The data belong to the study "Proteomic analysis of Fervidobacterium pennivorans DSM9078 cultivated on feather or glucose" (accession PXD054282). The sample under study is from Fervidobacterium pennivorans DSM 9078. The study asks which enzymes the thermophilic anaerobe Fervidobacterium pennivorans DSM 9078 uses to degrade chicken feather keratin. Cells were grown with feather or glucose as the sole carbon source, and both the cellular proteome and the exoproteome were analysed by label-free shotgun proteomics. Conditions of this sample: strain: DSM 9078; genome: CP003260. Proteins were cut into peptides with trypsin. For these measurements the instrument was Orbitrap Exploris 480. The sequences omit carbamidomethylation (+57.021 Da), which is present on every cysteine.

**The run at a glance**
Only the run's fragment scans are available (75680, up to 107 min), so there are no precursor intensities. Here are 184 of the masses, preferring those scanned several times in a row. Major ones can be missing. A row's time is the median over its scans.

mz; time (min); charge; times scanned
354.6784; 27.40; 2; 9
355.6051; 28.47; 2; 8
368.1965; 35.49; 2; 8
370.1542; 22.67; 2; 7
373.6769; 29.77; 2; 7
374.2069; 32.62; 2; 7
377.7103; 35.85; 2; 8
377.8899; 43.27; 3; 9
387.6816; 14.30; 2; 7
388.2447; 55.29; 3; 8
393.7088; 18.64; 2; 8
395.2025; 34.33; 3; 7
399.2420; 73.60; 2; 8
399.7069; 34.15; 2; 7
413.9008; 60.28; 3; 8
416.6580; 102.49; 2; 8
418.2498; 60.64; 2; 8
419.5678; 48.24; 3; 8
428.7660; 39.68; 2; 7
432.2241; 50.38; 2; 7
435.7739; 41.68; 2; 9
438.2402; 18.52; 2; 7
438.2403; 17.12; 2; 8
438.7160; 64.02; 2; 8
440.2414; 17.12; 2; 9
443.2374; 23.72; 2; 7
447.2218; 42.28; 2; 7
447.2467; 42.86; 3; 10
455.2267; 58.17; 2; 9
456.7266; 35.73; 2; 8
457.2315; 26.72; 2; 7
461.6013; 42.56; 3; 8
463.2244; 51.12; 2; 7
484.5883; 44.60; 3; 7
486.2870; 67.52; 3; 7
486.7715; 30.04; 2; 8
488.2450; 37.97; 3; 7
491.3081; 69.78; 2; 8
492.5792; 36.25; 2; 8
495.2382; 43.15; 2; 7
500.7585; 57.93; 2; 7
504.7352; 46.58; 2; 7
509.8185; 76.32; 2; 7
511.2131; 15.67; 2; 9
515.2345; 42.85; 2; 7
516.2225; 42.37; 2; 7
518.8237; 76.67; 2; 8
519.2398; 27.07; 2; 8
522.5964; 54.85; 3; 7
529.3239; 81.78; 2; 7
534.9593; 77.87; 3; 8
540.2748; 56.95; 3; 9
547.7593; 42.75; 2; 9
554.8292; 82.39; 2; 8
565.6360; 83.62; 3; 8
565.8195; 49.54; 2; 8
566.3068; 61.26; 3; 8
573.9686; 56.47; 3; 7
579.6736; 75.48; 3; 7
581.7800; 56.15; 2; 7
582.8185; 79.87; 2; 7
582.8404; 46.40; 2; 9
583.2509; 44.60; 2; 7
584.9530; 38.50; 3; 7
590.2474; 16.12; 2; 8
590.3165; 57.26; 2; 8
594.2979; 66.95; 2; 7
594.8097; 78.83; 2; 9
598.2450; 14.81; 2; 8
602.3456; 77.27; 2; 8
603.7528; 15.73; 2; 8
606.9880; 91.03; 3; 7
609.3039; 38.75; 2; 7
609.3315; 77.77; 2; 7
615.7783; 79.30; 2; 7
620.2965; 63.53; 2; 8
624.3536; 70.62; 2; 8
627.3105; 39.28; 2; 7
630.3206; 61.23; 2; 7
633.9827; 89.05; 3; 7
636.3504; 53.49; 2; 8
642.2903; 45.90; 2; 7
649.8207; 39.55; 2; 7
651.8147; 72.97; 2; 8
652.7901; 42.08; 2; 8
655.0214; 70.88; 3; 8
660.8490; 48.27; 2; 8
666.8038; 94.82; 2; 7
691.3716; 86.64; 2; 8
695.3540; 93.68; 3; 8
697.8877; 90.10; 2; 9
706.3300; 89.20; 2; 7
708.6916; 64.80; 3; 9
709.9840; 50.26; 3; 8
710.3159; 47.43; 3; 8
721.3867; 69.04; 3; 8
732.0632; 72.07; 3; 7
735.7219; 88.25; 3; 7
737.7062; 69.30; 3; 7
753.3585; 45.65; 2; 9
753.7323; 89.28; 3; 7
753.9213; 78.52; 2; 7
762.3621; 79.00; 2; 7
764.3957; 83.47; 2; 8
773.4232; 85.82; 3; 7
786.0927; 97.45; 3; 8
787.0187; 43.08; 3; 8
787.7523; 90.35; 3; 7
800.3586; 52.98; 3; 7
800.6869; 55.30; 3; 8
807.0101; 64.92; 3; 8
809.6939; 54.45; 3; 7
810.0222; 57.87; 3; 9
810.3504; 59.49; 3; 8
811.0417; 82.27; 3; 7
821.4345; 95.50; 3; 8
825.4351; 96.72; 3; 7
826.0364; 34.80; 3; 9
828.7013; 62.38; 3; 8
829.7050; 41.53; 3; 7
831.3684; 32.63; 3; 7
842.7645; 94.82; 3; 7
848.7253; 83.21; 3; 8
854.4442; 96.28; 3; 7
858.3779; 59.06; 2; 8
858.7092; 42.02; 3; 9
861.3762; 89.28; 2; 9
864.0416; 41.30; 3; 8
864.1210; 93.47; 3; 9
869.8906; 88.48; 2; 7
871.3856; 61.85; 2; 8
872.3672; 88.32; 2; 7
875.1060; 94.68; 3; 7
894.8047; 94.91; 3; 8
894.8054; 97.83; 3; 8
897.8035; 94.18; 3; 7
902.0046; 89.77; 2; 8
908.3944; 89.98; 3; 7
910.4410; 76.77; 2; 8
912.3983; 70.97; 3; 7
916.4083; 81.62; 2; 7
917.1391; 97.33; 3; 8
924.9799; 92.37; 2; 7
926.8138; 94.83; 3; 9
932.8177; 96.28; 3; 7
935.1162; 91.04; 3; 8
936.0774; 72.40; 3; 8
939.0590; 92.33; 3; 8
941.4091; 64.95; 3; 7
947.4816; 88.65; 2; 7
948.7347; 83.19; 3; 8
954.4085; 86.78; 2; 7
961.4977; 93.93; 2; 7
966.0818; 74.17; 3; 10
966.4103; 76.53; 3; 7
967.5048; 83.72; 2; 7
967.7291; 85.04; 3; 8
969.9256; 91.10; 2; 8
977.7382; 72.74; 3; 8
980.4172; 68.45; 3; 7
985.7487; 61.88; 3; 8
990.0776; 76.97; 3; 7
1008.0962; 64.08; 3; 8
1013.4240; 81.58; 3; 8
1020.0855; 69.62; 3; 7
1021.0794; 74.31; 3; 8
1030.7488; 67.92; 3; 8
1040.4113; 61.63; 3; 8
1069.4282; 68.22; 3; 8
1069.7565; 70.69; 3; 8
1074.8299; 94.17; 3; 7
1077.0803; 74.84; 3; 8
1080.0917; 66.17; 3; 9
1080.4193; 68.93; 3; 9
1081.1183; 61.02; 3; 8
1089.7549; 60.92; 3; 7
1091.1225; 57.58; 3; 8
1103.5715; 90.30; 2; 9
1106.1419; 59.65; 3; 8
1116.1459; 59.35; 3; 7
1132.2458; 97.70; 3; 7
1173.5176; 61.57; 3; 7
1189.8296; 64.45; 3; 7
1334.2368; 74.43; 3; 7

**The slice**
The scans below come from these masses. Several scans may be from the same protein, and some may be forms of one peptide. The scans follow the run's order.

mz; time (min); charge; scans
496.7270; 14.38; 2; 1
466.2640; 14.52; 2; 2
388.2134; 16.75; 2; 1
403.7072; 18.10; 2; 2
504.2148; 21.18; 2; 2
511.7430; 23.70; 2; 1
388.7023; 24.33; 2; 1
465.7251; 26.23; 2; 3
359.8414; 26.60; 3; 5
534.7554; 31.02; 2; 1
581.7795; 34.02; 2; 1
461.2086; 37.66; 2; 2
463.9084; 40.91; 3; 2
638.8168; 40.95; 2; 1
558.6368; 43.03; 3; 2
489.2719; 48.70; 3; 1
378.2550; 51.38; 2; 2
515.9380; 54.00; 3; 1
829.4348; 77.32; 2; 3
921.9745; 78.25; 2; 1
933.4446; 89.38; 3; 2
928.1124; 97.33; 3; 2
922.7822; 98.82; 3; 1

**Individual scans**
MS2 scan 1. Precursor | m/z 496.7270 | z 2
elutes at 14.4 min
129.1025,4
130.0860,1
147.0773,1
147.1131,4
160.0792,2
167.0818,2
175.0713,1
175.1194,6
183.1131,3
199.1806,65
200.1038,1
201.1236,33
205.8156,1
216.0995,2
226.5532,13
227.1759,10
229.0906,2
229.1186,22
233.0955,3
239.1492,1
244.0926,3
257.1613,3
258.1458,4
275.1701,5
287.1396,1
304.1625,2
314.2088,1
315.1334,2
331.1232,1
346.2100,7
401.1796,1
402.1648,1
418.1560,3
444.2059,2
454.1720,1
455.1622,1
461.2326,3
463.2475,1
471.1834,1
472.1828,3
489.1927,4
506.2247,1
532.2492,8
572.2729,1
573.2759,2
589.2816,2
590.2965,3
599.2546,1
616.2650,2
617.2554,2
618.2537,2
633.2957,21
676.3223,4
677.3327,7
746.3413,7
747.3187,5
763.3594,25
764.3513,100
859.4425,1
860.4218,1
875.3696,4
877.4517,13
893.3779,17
Ions assigned:
175.1194,y1 +R
304.1625,y2 +E
532.2492,y4 +NN
633.2957,y5 +T
893.3779,y7 +EM
229.1186,b2 +VE
401.1796,y3-17
616.2650,y5-17
875.3696,y7-18
201.1236,a2
Call: VEMTNNER
Conf.: very high
From: Pyruvate, phosphate dikinase (Ferpe_0884, H9UBV4)

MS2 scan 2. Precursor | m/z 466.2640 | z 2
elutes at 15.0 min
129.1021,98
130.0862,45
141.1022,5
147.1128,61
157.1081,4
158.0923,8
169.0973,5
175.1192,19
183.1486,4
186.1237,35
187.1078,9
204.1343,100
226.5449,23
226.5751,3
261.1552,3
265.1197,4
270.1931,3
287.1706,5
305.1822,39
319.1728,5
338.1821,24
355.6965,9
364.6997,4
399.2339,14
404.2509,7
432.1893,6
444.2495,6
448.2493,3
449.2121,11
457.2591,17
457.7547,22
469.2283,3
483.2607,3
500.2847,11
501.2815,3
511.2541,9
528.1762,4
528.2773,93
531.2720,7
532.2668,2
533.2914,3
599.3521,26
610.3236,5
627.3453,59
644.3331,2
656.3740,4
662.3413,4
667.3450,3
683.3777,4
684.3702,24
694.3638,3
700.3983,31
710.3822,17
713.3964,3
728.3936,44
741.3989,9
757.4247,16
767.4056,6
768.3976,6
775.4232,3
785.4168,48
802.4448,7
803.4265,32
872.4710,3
Ions assigned:
147.1128,y1 +K
204.1343,y2 +G
305.1822,y3 +T
404.2509,y4 +V
533.2914,y5 +E
662.3413,y6 +E
775.4232,y7 +L
270.1931,b2 +RL
399.2339,b3 +E
528.2773,b4 +E
627.3453,b5 +V
728.3936,b6 +T
364.6997,b6^2
785.4168,b7 +G
129.1021,y1-18
130.0862,y1-17
186.1237,y2-18
187.1078,y2-17
287.1706,y3-18
511.2541,b4-17
610.3236,b5-17
710.3822,b6-18
355.6965,b6-18^2
767.4056,b7-18
500.2847,a4
599.3521,a5
700.3983,a6
757.4247,a7
457.2591,parent-18^2
457.7547,parent-17^2
Call: RLEEVTGK
Conf.: very high
From: Pyruvate, phosphate dikinase (Ferpe_0884, H9UBV4)

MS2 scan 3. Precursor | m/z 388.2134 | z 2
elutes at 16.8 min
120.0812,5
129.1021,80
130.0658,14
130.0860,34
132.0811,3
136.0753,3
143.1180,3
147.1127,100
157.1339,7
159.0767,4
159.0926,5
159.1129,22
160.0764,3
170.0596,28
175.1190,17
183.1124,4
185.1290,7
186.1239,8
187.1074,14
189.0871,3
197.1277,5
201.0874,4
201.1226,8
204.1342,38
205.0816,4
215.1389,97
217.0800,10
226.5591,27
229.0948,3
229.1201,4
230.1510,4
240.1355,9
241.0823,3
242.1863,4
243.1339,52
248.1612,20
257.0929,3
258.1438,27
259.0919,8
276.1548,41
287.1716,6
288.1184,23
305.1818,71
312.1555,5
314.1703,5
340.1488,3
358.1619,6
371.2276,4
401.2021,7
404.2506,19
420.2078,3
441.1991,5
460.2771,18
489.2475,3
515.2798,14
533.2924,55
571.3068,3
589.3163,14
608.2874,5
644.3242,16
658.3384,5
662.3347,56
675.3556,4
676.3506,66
Relative to scan 2, this peptide measures about 156.10 Da lighter. The peaks in common include that scan's y1, y2, y3, y4, y5 and y6. Moved by the same mass: scan 2's b3 to 243.1339 (b2 here).
Ions assigned:
147.1127,y1 +K
204.1342,y2 +G
305.1818,y3 +T
404.2506,y4 +V
533.2924,y5 +E
662.3347,y6 +E
243.1339,b2 +LE
129.1021,y1-18
130.0860,y1-17
186.1239,y2-18
187.1074,y2-17
287.1716,y3-18
515.2798,y5-18
258.1438,y5-18^2
644.3242,y6-18
215.1389,a2
159.0767,int(TG)
183.1124,int(VT-18)
201.1226,int(VT)
229.1201,int(EV)
241.0823,int(EE-18)
259.0919,int(EE)
340.1488,int(EEV-18)
358.1619,int(EEV)
Call: LEEVTGK
Conf.: high
From: Pyruvate, phosphate dikinase (Ferpe_0884, H9UBV4)

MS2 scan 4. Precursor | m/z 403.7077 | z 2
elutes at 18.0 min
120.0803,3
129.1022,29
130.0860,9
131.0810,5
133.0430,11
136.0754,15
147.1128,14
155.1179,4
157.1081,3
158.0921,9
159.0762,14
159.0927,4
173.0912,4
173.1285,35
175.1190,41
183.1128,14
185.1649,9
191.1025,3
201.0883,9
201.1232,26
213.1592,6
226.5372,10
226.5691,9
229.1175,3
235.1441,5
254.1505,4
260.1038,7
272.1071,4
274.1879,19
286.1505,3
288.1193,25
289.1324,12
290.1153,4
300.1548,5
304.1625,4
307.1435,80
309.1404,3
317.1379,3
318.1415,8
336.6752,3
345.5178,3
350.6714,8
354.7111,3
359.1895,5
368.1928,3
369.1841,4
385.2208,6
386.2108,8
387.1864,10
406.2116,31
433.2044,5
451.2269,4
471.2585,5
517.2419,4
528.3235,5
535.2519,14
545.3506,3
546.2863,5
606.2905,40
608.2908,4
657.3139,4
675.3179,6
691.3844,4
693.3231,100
Ions assigned:
147.1128,y1 +K
307.1435,y2 +C
406.2116,y3 +V
535.2519,y4 +E
606.2905,y5 +A
693.3231,y6 +S
201.1232,b2 +IS
129.1022,y1-18
130.0860,y1-17
289.1324,y2-18
290.1153,y2-17
517.2419,y4-18
675.3179,y6-18
183.1128,b2-18
254.1505,b3-18
173.1285,a2
131.0810,int(SA-28)
159.0762,int(SA)
173.0912,int(AE-28)
201.0883,int(AE)
229.1175,int(EV)
260.1038,int(VC)
288.1193,int(SAE)
300.1548,int(AEV)
387.1864,int(SAEV)
133.0430,C(cam) immonium
Call: ISAEVCK
Conf.: very high
From: Pyruvate, phosphate dikinase (Ferpe_0884, H9UBV4)

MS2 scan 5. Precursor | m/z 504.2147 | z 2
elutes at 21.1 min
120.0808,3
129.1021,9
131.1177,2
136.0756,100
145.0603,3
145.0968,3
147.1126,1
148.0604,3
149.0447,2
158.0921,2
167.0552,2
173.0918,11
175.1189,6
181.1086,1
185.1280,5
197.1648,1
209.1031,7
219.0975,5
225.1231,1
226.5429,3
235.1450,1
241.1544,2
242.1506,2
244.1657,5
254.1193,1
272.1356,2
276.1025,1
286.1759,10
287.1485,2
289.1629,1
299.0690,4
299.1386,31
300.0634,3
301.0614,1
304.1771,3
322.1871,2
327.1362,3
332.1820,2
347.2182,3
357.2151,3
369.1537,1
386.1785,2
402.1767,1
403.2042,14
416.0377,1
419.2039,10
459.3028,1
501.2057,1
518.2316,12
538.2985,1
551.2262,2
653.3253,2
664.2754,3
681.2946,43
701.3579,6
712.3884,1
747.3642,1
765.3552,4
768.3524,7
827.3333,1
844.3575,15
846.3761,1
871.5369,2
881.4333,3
Ions assigned:
175.1189,y1 +R
289.1629,y2 +N
403.2042,y3 +N
518.2316,y4 +D
681.2946,y5 +Y
844.3575,y6 +Y
327.1362,b2 +YY
158.0921,y1-17
272.1356,y2-17
386.1785,y3-17
501.2057,y4-17
827.3333,y6-17
299.1386,a2
136.0756,Y immonium
Call: YYYDNNR
Conf.: very high
From: Pyruvate, phosphate dikinase (Ferpe_0884, H9UBV4)

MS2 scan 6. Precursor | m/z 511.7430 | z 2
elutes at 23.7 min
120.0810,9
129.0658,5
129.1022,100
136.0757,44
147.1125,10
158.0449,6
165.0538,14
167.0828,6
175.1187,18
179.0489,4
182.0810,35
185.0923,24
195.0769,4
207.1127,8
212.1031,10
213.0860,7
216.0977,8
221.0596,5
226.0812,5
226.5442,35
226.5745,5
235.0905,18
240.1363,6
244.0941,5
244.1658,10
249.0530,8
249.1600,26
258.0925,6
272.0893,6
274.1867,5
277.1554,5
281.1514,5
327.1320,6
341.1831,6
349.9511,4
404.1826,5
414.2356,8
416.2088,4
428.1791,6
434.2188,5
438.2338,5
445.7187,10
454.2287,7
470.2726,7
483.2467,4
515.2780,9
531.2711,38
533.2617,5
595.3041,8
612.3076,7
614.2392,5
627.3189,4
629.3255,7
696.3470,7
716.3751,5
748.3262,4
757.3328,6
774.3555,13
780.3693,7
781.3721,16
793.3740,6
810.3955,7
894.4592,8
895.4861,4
Ions assigned:
182.0810,y1 +Y
281.1514,y2 +V
595.3041,y5 +GEK
696.3470,y6 +T
810.3955,y7 +N
454.2287,y8^2 +P
213.0860,b2 +DP
327.1320,b3 +N
428.1791,b4 +T
614.2392,b6 +GE
793.3740,y7-17
445.7187,y8-17^2
195.0769,b2-18
185.0923,a2
414.2356,int(GEKV)
136.0757,Y immonium
Call: DPNTGEKVY
Conf.: very high
From: Pyruvate, phosphate dikinase (Ferpe_0884, H9UBV4)

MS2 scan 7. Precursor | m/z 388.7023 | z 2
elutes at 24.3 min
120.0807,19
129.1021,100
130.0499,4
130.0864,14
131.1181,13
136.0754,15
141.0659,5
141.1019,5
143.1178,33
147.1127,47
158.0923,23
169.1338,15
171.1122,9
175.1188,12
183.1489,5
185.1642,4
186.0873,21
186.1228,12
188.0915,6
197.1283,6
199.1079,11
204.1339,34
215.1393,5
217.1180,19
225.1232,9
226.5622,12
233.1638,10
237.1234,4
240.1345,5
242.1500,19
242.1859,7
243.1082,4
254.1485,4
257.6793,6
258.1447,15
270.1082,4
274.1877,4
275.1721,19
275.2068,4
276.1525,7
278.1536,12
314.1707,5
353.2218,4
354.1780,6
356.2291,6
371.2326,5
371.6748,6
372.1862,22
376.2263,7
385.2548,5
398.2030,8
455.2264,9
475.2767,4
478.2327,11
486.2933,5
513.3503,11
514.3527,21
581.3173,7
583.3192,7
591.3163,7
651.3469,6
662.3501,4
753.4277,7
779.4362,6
Ions assigned:
147.1127,y1 +K
278.1536,y2 +M
478.2327,y4 +AE
591.3163,y5 +L
662.3501,y6 +A
186.0873,b2 +NA
129.1021,y1-18
130.0864,y1-17
158.0923,a2
Call: NALAEMK
Conf.: very high
From: Pyruvate, phosphate dikinase (Ferpe_0884, H9UBV4)

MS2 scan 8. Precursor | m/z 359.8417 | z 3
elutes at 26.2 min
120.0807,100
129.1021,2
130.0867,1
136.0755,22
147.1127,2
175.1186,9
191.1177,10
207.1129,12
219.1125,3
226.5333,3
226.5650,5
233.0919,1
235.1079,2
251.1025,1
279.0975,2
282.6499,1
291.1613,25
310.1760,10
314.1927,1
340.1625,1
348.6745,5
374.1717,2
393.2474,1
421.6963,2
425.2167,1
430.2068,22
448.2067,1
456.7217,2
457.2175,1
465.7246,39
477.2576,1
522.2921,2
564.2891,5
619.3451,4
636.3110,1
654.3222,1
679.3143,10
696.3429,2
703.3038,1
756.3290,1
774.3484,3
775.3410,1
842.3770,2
Ions assigned:
175.1186,y1 +R
291.1613,y4^2 +SYR
696.3429,y5 +D
348.6745,y5^2
430.2068,y6^2 +Y
465.7246,y7^2 +A
219.1125,b2 +FA
314.1927,y2-17
477.2576,y3-17
564.2891,y4-17
282.6499,y4-17^2
679.3143,y5-17
340.1625,y5-17^2
842.3770,y6-17
421.6963,y6-17^2
456.7217,y7-18^2
191.1177,a2
207.1129,int(AY-28)
233.0919,int(SY-18)
235.1079,int(AY)
251.1025,int(SY)
279.0975,int(YD)
120.0807,F immonium
136.0755,Y immonium
Call: FAYDSYRR
Conf.: very high
From: Pyruvate, phosphate dikinase (Ferpe_0884, H9UBV4)

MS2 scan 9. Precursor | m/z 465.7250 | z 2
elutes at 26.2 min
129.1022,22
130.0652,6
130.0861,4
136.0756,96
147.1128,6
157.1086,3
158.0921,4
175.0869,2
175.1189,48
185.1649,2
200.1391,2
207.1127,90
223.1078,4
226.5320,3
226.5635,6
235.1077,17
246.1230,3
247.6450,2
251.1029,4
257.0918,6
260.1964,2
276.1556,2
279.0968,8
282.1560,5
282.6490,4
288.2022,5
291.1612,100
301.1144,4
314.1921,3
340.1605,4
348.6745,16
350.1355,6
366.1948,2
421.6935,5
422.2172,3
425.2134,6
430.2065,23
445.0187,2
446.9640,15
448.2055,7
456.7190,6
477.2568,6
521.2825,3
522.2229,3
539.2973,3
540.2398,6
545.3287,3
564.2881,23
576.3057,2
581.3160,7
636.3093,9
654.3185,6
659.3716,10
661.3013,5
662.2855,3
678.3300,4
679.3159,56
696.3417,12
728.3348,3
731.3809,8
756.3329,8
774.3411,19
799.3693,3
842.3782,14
Relative to scan 8, the neutral mass is about 147.07 Da lighter. Shared peaks include scan 8's y1, y4^2, y5, y5^2 and y6^2.
Ions assigned:
175.1189,y1 +R
581.3160,y4 +SYR
291.1612,y4^2
696.3417,y5 +D
348.6745,y5^2
430.2065,y6^2 +Y
235.1077,b2 +AY
350.1355,b3 +D
756.3329,b6 +SYR
157.1086,y1-18
158.0921,y1-17
314.1921,y2-17
477.2568,y3-17
564.2881,y4-17
282.1560,y4-18^2
282.6490,y4-17^2
678.3300,y5-18
679.3159,y5-17
340.1605,y5-17^2
842.3782,y6-17
421.6935,y6-17^2
207.1127,a2
728.3348,a6
456.7190,parent-18^2
223.1078,int(SY-28)
251.1029,int(SY)
279.0968,int(YD)
136.0756,Y immonium
Call: AYDSYRR
Conf.: high
From: Pyruvate, phosphate dikinase (Ferpe_0884, H9UBV4)

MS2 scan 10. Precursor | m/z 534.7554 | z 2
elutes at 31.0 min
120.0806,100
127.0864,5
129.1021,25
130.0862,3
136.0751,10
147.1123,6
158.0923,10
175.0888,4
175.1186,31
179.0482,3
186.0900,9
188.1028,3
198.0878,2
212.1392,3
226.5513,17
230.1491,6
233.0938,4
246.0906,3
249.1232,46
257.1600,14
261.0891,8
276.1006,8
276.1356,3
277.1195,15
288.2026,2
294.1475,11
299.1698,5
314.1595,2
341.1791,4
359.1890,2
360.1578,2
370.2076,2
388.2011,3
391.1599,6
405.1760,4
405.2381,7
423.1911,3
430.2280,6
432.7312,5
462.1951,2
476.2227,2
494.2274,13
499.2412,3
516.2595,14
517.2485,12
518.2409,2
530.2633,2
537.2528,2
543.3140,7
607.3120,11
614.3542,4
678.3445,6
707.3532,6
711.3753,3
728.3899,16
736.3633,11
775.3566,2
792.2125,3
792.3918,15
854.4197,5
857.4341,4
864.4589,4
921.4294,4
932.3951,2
Ions assigned:
147.1123,y1 +K
294.1475,y2 +M[Oxidation]
423.1911,y3 +E
494.2274,y4 +A
607.3120,y5 +L
678.3445,y6 +A
792.3918,y7 +N
921.4294,y8 +E
277.1195,b2 +FE
391.1599,b3 +N
462.1951,b4 +A
775.3566,b7 +LAE
129.1021,y1-18
130.0862,y1-17
230.1491,y2-64
276.1356,y2-18
359.1890,y3-64
405.1760,y3-18
430.2280,y4-64
476.2227,y4-18
543.3140,y5-64
728.3899,y7-64
857.4341,y8-64
249.1232,a2
299.1698,int(NAL)
370.2076,int(NALA)
120.0806,F immonium
Call: FENALAEM[Oxidation]K
Conf.: very high
From: Pyruvate, phosphate dikinase (Ferpe_0884, H9UBV4)

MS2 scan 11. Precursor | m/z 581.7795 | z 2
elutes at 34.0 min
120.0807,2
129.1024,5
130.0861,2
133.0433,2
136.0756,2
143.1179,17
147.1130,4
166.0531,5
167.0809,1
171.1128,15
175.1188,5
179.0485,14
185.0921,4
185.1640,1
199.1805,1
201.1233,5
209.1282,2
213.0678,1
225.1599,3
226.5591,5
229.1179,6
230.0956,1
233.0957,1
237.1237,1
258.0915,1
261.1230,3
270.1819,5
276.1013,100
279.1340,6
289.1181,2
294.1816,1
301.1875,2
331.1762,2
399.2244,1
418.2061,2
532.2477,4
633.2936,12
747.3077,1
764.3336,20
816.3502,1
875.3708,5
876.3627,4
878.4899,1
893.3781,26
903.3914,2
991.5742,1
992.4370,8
Relative to scan 1, the neutral mass is about 170.11 Da heavier. The peaks in common include scan 1's y1, y4, y5 and y7. Shifted by that mass: scan 1's b2 to 399.2244 (b4 here).
Ions assigned:
175.1188,y1 +R
418.2061,y3 +NE
532.2477,y4 +N
633.2936,y5 +T
764.3336,y6 +M
893.3781,y7 +E
992.4370,y8 +V
171.1128,b2 +GL
270.1819,b3 +V
399.2244,b4 +E
747.3077,y6-17
875.3708,y7-18
876.3627,y7-17
143.1179,a2
Call: GLVEMTNNER
Conf.: very high
From: Pyruvate, phosphate dikinase (Ferpe_0884, H9UBV4)

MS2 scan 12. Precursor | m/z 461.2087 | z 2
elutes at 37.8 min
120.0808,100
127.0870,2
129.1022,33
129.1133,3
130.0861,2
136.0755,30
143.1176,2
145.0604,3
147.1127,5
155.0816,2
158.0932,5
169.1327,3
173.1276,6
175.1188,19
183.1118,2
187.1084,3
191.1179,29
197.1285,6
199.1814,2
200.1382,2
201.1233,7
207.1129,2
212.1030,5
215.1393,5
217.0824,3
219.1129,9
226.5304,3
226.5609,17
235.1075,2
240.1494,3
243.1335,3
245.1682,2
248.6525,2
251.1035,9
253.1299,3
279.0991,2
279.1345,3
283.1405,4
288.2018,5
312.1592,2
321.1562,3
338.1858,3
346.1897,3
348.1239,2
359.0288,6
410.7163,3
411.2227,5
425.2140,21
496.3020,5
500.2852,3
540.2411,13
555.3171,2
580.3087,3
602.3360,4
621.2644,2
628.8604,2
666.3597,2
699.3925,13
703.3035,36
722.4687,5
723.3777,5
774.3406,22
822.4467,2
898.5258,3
Relative to scan 8, this peptide measures about 156.10 Da lighter. Shared peaks include scan 8's b2 and y1. Shifted by that mass: scan 8's y5 to 540.2411 (y4 here).
Ions assigned:
175.1188,y1 +R
338.1858,y2 +Y
425.2140,y3 +S
540.2411,y4 +D
703.3035,y5 +Y
774.3406,y6 +A
219.1129,b2 +FA
158.0932,y1-17
321.1562,y2-17
191.1179,a2
207.1129,int(AY-28)
235.1075,int(AY)
251.1035,int(SY)
279.0991,int(YD)
120.0808,F immonium
129.1133,R immonium
136.0755,Y immonium
Call: FAYDSYR
Conf.: very high
From: Pyruvate, phosphate dikinase (Ferpe_0884, H9UBV4)

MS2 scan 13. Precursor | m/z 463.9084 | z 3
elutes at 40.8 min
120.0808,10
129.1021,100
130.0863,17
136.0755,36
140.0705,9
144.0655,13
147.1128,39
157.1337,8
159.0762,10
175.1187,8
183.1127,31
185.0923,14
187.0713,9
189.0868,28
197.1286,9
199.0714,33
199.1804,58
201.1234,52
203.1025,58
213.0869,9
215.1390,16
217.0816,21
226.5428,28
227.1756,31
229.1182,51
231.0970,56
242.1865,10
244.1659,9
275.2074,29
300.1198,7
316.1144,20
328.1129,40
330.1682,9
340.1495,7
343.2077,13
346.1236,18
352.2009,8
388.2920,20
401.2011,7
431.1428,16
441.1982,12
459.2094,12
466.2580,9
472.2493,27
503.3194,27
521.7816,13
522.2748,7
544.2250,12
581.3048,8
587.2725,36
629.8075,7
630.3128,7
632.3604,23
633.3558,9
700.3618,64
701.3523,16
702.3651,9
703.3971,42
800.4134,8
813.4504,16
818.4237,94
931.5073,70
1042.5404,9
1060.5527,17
Ions assigned:
147.1128,y1 +K
275.2074,y2 +K
388.2920,y3 +L
503.3194,y4 +D
632.3604,y5 +E
703.3971,y6 +A
352.2009,y6^2
818.4237,y7 +D
931.5073,y8 +L
466.2580,y8^2
1060.5527,y9 +E
581.3048,y10^2 +T
229.1182,b2 +LD
330.1682,b3 +T
459.2094,b4 +E
129.1021,y1-18
130.0863,y1-17
800.4134,y7-18
401.2011,y7-17^2
1042.5404,y9-18
629.8075,y11-18^2
441.1982,b4-18
201.1234,a2
316.1144,int(DAE)
328.1129,int(DTE-18)
346.1236,int(DTE)
431.1428,int(DAED)
630.3128,y11-18^2 M+1
Call: LDTELDAEDLKK
Conf.: very high
From: Pyruvate, phosphate dikinase (Ferpe_0884, H9UBV4)

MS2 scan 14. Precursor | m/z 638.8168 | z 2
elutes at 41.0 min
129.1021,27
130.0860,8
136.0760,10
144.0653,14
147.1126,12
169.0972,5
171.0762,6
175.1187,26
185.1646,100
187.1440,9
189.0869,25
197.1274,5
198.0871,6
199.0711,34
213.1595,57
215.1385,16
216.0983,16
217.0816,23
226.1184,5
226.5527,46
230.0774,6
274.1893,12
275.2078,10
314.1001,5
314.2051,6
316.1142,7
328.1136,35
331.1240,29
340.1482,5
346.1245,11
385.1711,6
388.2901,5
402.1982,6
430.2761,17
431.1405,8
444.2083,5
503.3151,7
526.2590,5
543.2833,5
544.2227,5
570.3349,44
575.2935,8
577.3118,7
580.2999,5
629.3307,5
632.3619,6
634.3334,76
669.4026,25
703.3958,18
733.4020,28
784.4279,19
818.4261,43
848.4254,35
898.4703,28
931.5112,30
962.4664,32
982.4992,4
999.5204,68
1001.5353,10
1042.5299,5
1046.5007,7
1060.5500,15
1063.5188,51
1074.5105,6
Relative to scan 13, the neutral mass is about 113.08 Da lighter. Recurring here: that scan's y2, y3, y4, y5, y6, y7, y8 and y9. Moved by the same mass: scan 13's b3 to 217.0816 (b2 here), b4 to 346.1245 (b3 here).
Ions assigned:
147.1126,y1 +K
275.2078,y2 +K
388.2901,y3 +L
503.3151,y4 +D
632.3619,y5 +E
703.3958,y6 +A
818.4261,y7 +D
931.5112,y8 +L
1060.5500,y9 +E
217.0816,b2 +DT
346.1245,b3 +E
129.1021,y1-18
130.0860,y1-17
1042.5299,y9-18
199.0711,b2-18
328.1136,b3-18
189.0869,a2
316.1142,int(DAE)
431.1405,int(DAED)
Call: DTELDAEDLKK
Conf.: very high
From: Pyruvate, phosphate dikinase (Ferpe_0884, H9UBV4)

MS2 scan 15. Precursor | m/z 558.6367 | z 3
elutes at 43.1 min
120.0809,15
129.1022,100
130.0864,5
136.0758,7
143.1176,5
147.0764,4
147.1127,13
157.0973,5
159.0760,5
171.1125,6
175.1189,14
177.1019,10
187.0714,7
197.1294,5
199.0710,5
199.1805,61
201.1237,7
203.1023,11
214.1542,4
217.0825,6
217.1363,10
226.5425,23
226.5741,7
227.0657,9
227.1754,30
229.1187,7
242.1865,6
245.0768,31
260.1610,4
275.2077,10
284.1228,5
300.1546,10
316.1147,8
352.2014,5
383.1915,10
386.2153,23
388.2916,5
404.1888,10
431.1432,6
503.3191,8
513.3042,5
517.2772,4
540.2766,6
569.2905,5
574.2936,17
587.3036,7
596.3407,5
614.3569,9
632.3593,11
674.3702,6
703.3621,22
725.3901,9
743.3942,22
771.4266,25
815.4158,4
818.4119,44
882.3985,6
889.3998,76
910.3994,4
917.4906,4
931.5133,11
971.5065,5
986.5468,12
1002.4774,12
Against scan 13, this peptide measures about 284.18 Da heavier. Recurring here: that scan's y1, y2, y3, y4, y5, y6^2 and y8. Shifted by that mass: that scan's b2 to 513.3042 (b5 here), b3 to 614.3569 (b6 here), b4 to 743.3942 (b7 here).
Ions assigned:
147.1127,y1 +K
275.2077,y2 +K
388.2916,y3 +L
503.3191,y4 +D
632.3593,y5 +E
352.2014,y6^2 +A
931.5133,y8 +LD
157.0973,b2 +GV
513.3042,b5 +KLD
614.3569,b6 +T
743.3942,b7 +E
971.5065,b9 +LD
130.0864,y1-17
596.3407,b6-18
725.3901,b7-18
129.1022,a2
300.1546,int(LDA)
316.1147,int(DAE)
431.1432,int(DAED)
Call: GVKLDTELDAEDLKK
Conf.: very high
From: Pyruvate, phosphate dikinase (Ferpe_0884, H9UBV4)

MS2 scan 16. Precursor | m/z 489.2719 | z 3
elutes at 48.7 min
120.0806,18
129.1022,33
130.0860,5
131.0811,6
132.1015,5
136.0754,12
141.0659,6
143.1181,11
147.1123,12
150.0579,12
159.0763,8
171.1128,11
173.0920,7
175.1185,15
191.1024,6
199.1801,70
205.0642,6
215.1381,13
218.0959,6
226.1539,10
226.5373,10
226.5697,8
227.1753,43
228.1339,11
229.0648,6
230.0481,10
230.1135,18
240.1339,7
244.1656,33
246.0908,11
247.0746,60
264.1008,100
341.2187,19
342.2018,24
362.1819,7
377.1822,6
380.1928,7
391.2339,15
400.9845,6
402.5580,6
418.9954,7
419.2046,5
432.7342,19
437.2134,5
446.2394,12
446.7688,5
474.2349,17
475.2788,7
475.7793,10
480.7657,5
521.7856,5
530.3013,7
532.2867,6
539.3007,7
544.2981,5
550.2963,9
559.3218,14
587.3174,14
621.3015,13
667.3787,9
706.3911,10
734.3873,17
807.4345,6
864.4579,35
Ions assigned:
191.1024,y2 +TA
380.1928,b3 +EIH
437.2134,b4 +G
550.2963,b5 +I
807.4345,b7 +KE
864.4579,b8 +G
432.7342,b8^2
173.0920,y2-18
230.1135,y3-18
362.1819,b3-18
419.2046,b4-18
532.2867,b5-18
544.2981,b10-18^2
215.1381,a2
Call: EIHGIKEGQLLGTA
Conf.: high
From: Pyruvate, phosphate dikinase (Ferpe_0884, H9UBV4)

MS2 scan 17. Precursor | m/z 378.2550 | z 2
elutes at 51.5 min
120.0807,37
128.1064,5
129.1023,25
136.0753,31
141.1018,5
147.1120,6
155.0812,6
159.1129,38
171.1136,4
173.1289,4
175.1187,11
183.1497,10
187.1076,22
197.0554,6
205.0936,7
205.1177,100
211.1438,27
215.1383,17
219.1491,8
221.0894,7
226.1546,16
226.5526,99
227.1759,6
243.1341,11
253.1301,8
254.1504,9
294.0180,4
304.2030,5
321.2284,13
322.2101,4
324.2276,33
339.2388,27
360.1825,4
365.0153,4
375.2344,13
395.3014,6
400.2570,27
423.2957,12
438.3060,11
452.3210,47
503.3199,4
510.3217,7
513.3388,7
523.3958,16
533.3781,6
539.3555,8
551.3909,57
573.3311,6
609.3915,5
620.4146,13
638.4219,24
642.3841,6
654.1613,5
Ions assigned:
205.1177,y2 +SV
226.1546,b2 +KP
339.2388,b3 +L
452.3210,b4 +L
551.3909,b5 +V
638.4219,b6 +S
187.1076,y2-18
609.3915,y6-18
321.2284,b3-18
322.2101,b3-17
533.3781,b5-18
620.4146,b6-18
523.3958,a5
324.2276,int(PLL)
423.2957,int(PLLV)
Call: KPLLVSV
Conf.: high
From: Pyruvate, phosphate dikinase (Ferpe_0884, H9UBV4)

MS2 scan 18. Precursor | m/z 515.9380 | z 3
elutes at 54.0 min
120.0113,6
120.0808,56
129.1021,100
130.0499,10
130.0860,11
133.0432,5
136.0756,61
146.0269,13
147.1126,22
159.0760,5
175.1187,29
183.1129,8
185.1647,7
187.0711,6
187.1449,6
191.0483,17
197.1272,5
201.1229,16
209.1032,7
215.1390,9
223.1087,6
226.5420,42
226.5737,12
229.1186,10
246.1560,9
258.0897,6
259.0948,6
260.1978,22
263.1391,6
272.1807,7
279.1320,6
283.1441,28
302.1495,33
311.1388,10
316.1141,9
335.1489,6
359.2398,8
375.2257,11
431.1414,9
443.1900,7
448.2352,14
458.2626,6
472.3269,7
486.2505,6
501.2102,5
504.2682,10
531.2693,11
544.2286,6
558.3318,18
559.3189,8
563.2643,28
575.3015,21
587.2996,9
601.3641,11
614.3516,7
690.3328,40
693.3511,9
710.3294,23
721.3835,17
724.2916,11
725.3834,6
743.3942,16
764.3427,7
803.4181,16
Relative to scan 15, the neutral mass is about 128.10 Da lighter. The peaks in common include scan 15's b6, b7 and y1. Shifted by that mass: that scan's y3 to 260.1978 (y2 here), y4 to 375.2257 (y3 here), y5 to 504.2682 (y4 here), y8 to 803.4181 (y7 here).
Ions assigned:
147.1126,y1 +K
260.1978,y2 +L
375.2257,y3 +D
504.2682,y4 +E
575.3015,y5 +A
690.3328,y6 +D
803.4181,y7 +L
614.3516,b6
743.3942,b7 +E
130.0860,y1-17
725.3834,b7-18
129.1021,a2
316.1141,int(DAE)
431.1414,int(DAED)
458.2626,int(KLDT)
Call: GVKLDTELDAEDLK
Conf.: very high
From: Pyruvate, phosphate dikinase (Ferpe_0884, H9UBV4)

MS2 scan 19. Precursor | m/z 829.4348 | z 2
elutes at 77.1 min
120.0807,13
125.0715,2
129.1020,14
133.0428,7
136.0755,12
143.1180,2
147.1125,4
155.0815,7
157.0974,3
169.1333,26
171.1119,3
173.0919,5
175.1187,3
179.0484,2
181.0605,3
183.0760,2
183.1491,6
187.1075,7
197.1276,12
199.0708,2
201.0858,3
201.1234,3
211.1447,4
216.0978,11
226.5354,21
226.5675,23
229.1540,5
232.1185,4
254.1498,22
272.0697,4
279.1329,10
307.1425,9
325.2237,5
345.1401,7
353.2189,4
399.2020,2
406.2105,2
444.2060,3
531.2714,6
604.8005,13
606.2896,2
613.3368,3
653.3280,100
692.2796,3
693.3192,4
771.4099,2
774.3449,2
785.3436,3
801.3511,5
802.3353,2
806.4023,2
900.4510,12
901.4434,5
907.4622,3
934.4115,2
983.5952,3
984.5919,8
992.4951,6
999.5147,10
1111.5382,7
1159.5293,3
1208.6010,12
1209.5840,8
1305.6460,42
Relative to scan 4, this peptide measures about 851.45 Da heavier. Recurring here: scan 4's y1, y2, y3, y5 and y6.
Ions assigned:
147.1125,y1 +K
307.1425,y2 +C
406.2105,y3 +V
606.2896,y5 +AE
693.3192,y6 +S
806.4023,y7 +I
907.4622,y8 +T
1111.5382,y10 +GF
1208.6010,y11 +P
604.8005,y11^2
1305.6460,y12 +P
653.3280,y12^2
157.0974,b2 +GV
254.1498,b3 +P
353.2189,b4 +V
129.1020,a2
325.2237,a4
155.0815,int(PG)
169.1333,int(VP-28)
173.0919,int(AE-28)
183.0760,int(AE-18)
197.1276,int(VP)
201.0858,int(AE)
201.1234,int(IS)
399.2020,int(PPGF)
613.3368,int(PPGFTI)
120.0807,F immonium
133.0428,C(cam) immonium
Call: GVPVPPGFTISAEVCK
Conf.: very high
From: Pyruvate, phosphate dikinase (Ferpe_0884, H9UBV4)

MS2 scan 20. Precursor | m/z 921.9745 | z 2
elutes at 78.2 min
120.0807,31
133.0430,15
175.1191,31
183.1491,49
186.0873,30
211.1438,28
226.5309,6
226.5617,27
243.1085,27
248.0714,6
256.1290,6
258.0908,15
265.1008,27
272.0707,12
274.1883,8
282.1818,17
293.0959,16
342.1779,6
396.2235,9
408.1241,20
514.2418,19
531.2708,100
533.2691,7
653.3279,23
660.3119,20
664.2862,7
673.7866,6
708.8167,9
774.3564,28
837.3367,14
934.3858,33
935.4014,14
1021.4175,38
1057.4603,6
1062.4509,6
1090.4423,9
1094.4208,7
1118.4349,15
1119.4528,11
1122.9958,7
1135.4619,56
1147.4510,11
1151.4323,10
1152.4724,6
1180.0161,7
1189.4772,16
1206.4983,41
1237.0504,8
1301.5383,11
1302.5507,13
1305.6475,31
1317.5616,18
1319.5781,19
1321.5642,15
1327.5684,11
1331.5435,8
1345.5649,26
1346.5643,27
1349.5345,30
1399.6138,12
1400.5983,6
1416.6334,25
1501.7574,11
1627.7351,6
Ions assigned:
1305.6475,y12
653.3279,y12^2
1501.7574,y14 +PV
186.0873,b2 +NA
243.1085,b3 +G
342.1779,b4 +V
120.0807,F immonium
133.0430,C(cam) immonium
Call: NAGVPVPPGFTISAEVCK
Conf.: very low
From: Pyruvate, phosphate dikinase (Ferpe_0884, H9UBV4), if the peptide is right

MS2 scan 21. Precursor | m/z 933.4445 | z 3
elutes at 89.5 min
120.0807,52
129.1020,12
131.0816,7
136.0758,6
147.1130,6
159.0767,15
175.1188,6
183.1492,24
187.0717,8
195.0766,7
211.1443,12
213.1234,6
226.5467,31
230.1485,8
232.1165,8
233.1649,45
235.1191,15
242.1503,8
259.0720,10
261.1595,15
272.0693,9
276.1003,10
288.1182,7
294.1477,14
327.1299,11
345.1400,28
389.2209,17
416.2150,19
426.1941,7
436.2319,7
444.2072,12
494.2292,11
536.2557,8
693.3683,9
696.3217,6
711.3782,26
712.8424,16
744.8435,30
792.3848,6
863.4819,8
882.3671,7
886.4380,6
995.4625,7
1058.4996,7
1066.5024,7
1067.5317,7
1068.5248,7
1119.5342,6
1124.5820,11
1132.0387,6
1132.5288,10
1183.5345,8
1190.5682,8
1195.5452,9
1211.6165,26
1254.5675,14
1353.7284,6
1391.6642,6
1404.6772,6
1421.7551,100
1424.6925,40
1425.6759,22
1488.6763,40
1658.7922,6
Compared with scan 10, this peptide measures about 1729.82 Da heavier. Shared peaks include that scan's y1, y2, y4 and y7.
Ions assigned:
147.1130,y1 +K
294.1477,y2 +M[Oxidation]
494.2292,y4 +AE
792.3848,y7 +NAL
1183.5345,y10 +DFE
1254.5675,y11 +A
696.3217,y12^2 +H
1488.6763,y13 +P
744.8435,y13^2
1658.7922,y15 +GI
886.4380,y16^2 +L
1058.4996,y20^2
1132.0387,y21^2 +F
261.1595,b2 +FL
389.2209,b3 +Q
536.2557,b4 +M[Oxidation]
129.1020,y1-18
230.1485,y2-64
1119.5342,y10-64
1190.5682,y11-64
712.8424,y13-64^2
995.4625,b18-17^2
233.1649,a2
242.1503,int(ALG)
288.1182,int(DTA)
345.1400,int(GDTA)
120.0807,F immonium
Call: FLQM[Oxidation]FGDTALGIPHADFENALAEM[Oxidation]K
Conf.: very high
From: Pyruvate, phosphate dikinase (Ferpe_0884, H9UBV4)

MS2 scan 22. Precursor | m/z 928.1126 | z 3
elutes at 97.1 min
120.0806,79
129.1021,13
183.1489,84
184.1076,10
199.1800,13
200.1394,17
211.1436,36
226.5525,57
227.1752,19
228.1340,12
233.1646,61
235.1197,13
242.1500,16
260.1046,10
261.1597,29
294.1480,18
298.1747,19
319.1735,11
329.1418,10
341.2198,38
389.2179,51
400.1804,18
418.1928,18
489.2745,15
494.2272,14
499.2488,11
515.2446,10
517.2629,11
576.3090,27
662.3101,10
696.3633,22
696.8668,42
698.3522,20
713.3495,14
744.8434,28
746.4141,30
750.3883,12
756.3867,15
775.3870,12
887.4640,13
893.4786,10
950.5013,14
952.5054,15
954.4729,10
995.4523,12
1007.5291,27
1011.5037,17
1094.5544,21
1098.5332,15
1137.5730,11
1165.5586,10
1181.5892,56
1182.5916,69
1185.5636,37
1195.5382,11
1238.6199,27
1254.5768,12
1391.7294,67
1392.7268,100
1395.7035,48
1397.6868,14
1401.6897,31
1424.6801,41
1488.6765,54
Against scan 21, this peptide measures about 16.00 Da lighter. The peaks in common include that scan's b2, b3, y2, y4, y11, y13 and y13^2.
Ions assigned:
294.1480,y2 +M[Oxidation]K
494.2272,y4 +AE
1254.5768,y11
1488.6765,y13 +PH
744.8434,y13^2
261.1597,b2 +FL
389.2179,b3 +Q
129.1021,y1-18
1424.6801,y13-64
233.1646,a2
242.1500,int(ALG)
120.0806,F immonium
Call: FLQMFGDTALGIPHADFENALAEM[Oxidation]K
Conf.: high
From: Pyruvate, phosphate dikinase (Ferpe_0884, H9UBV4)
Further peaks fit a co-eluting peptide: ILNIYTNAEIDSLFTK (2+), giving b2 227.1752, b3 341.2198, y10 1137.5730, y11 1238.6199, y12 1401.6897

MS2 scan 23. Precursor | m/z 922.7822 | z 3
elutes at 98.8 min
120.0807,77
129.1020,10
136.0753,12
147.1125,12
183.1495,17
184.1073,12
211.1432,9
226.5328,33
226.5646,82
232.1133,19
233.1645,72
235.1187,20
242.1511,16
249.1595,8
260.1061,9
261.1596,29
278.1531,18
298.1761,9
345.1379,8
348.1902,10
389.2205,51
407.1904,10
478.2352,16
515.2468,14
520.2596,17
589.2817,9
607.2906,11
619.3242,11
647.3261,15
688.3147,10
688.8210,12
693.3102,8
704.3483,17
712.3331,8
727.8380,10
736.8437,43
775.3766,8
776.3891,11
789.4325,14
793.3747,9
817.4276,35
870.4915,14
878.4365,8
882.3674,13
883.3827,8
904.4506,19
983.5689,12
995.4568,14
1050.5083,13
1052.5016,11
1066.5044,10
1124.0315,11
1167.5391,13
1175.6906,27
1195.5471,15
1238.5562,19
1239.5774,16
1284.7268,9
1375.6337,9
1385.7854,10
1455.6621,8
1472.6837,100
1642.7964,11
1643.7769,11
Against scan 22, the neutral mass is about 15.99 Da lighter. Recurring here: that scan's b2 and b3. Shifted by that mass, divided by the ion's charge: scan 22's y2 to 278.1531, y4 to 478.2352, y13 to 1472.6837, y13^2 to 736.8437.
Ions assigned:
147.1125,y1 +K
278.1531,y2 +M
407.1904,y3 +E
478.2352,y4 +A
776.3891,y7 +NAL
1052.5016,y9 +FE
1167.5391,y10 +D
1238.5562,y11 +A
1375.6337,y12 +H
688.3147,y12^2
1472.6837,y13 +P
736.8437,y13^2
793.3747,y14^2 +I
1642.7964,y15 +G
878.4365,y16^2 +L
1050.5083,y20^2
1124.0315,y21^2 +F
261.1596,b2 +FL
389.2205,b3 +Q
520.2596,b4 +M
129.1020,y1-18
1455.6621,y13-17
727.8380,y13-18^2
233.1645,a2
183.1495,int(IP-28)
211.1432,int(IP)
232.1133,int(QM-28)
235.1187,int(PH)
242.1511,int(LQ)
260.1061,int(QM)
345.1379,int(GDTA)
120.0807,F immonium
688.8210,y12^2 M+1
Call: FLQMFGDTALGIPHADFENALAEMK
Conf.: very high
From: Pyruvate, phosphate dikinase (Ferpe_0884, H9UBV4)

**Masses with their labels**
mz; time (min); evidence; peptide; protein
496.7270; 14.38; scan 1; VEMTNNER; Pyruvate, phosphate dikinase (H9UBV4)
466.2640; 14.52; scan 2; RLEEVTGK; Pyruvate, phosphate dikinase (H9UBV4)
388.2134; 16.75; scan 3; LEEVTGK; Pyruvate, phosphate dikinase (H9UBV4)
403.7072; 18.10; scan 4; ISAEVCK; Pyruvate, phosphate dikinase (H9UBV4)
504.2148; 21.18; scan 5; YYYDNNR; Pyruvate, phosphate dikinase (H9UBV4)
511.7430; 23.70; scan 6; DPNTGEKVY; Pyruvate, phosphate dikinase (H9UBV4)
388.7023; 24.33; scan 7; NALAEMK; Pyruvate, phosphate dikinase (H9UBV4)
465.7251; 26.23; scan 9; AYDSYRR; Pyruvate, phosphate dikinase (H9UBV4)
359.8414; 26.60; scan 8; FAYDSYRR; Pyruvate, phosphate dikinase (H9UBV4)
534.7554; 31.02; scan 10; FENALAEM[Oxidation]K; Pyruvate, phosphate dikinase (H9UBV4)
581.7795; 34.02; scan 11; GLVEMTNNER; Pyruvate, phosphate dikinase (H9UBV4)
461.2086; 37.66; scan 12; FAYDSYR; Pyruvate, phosphate dikinase (H9UBV4)
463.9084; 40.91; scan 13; LDTELDAEDLKK; Pyruvate, phosphate dikinase (H9UBV4)
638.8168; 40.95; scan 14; DTELDAEDLKK; Pyruvate, phosphate dikinase (H9UBV4)
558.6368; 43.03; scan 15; GVKLDTELDAEDLKK; Pyruvate, phosphate dikinase (H9UBV4)
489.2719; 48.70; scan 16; EIHGIKEGQLLGTA; Pyruvate, phosphate dikinase (H9UBV4)
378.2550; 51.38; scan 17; KPLLVSV; Pyruvate, phosphate dikinase (H9UBV4)
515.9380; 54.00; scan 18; GVKLDTELDAEDLK; Pyruvate, phosphate dikinase (H9UBV4)
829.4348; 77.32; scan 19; GVPVPPGFTISAEVCK; Pyruvate, phosphate dikinase (H9UBV4)
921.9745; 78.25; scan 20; NAGVPVPPGFTISAEVCK (only a guess); Pyruvate, phosphate dikinase (H9UBV4), if the peptide is right
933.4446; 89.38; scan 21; FLQM[Oxidation]FGDTALGIPHADFENALAEM[Oxidation]K; Pyruvate, phosphate dikinase (H9UBV4)
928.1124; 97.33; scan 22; FLQMFGDTALGIPHADFENALAEM[Oxidation]K; Pyruvate, phosphate dikinase (H9UBV4)
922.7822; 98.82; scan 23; FLQMFGDTALGIPHADFENALAEMK; Pyruvate, phosphate dikinase (H9UBV4)

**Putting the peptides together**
- Scans 1, 2, 3, 4, 5, 6, 7, 8, 9, 10, 11, 12, 13, 14, 15, 16, 17, 18, 19, 21, 22 and 23: 20 peptides of Pyruvate, phosphate dikinase (Ferpe_0884, H9UBV4). These scans cover residues 38-60, 76-83, 90-96, 123-165, 169-183, 228-241 and 265-273 of its 881 residues. Scan 20 may belong here too.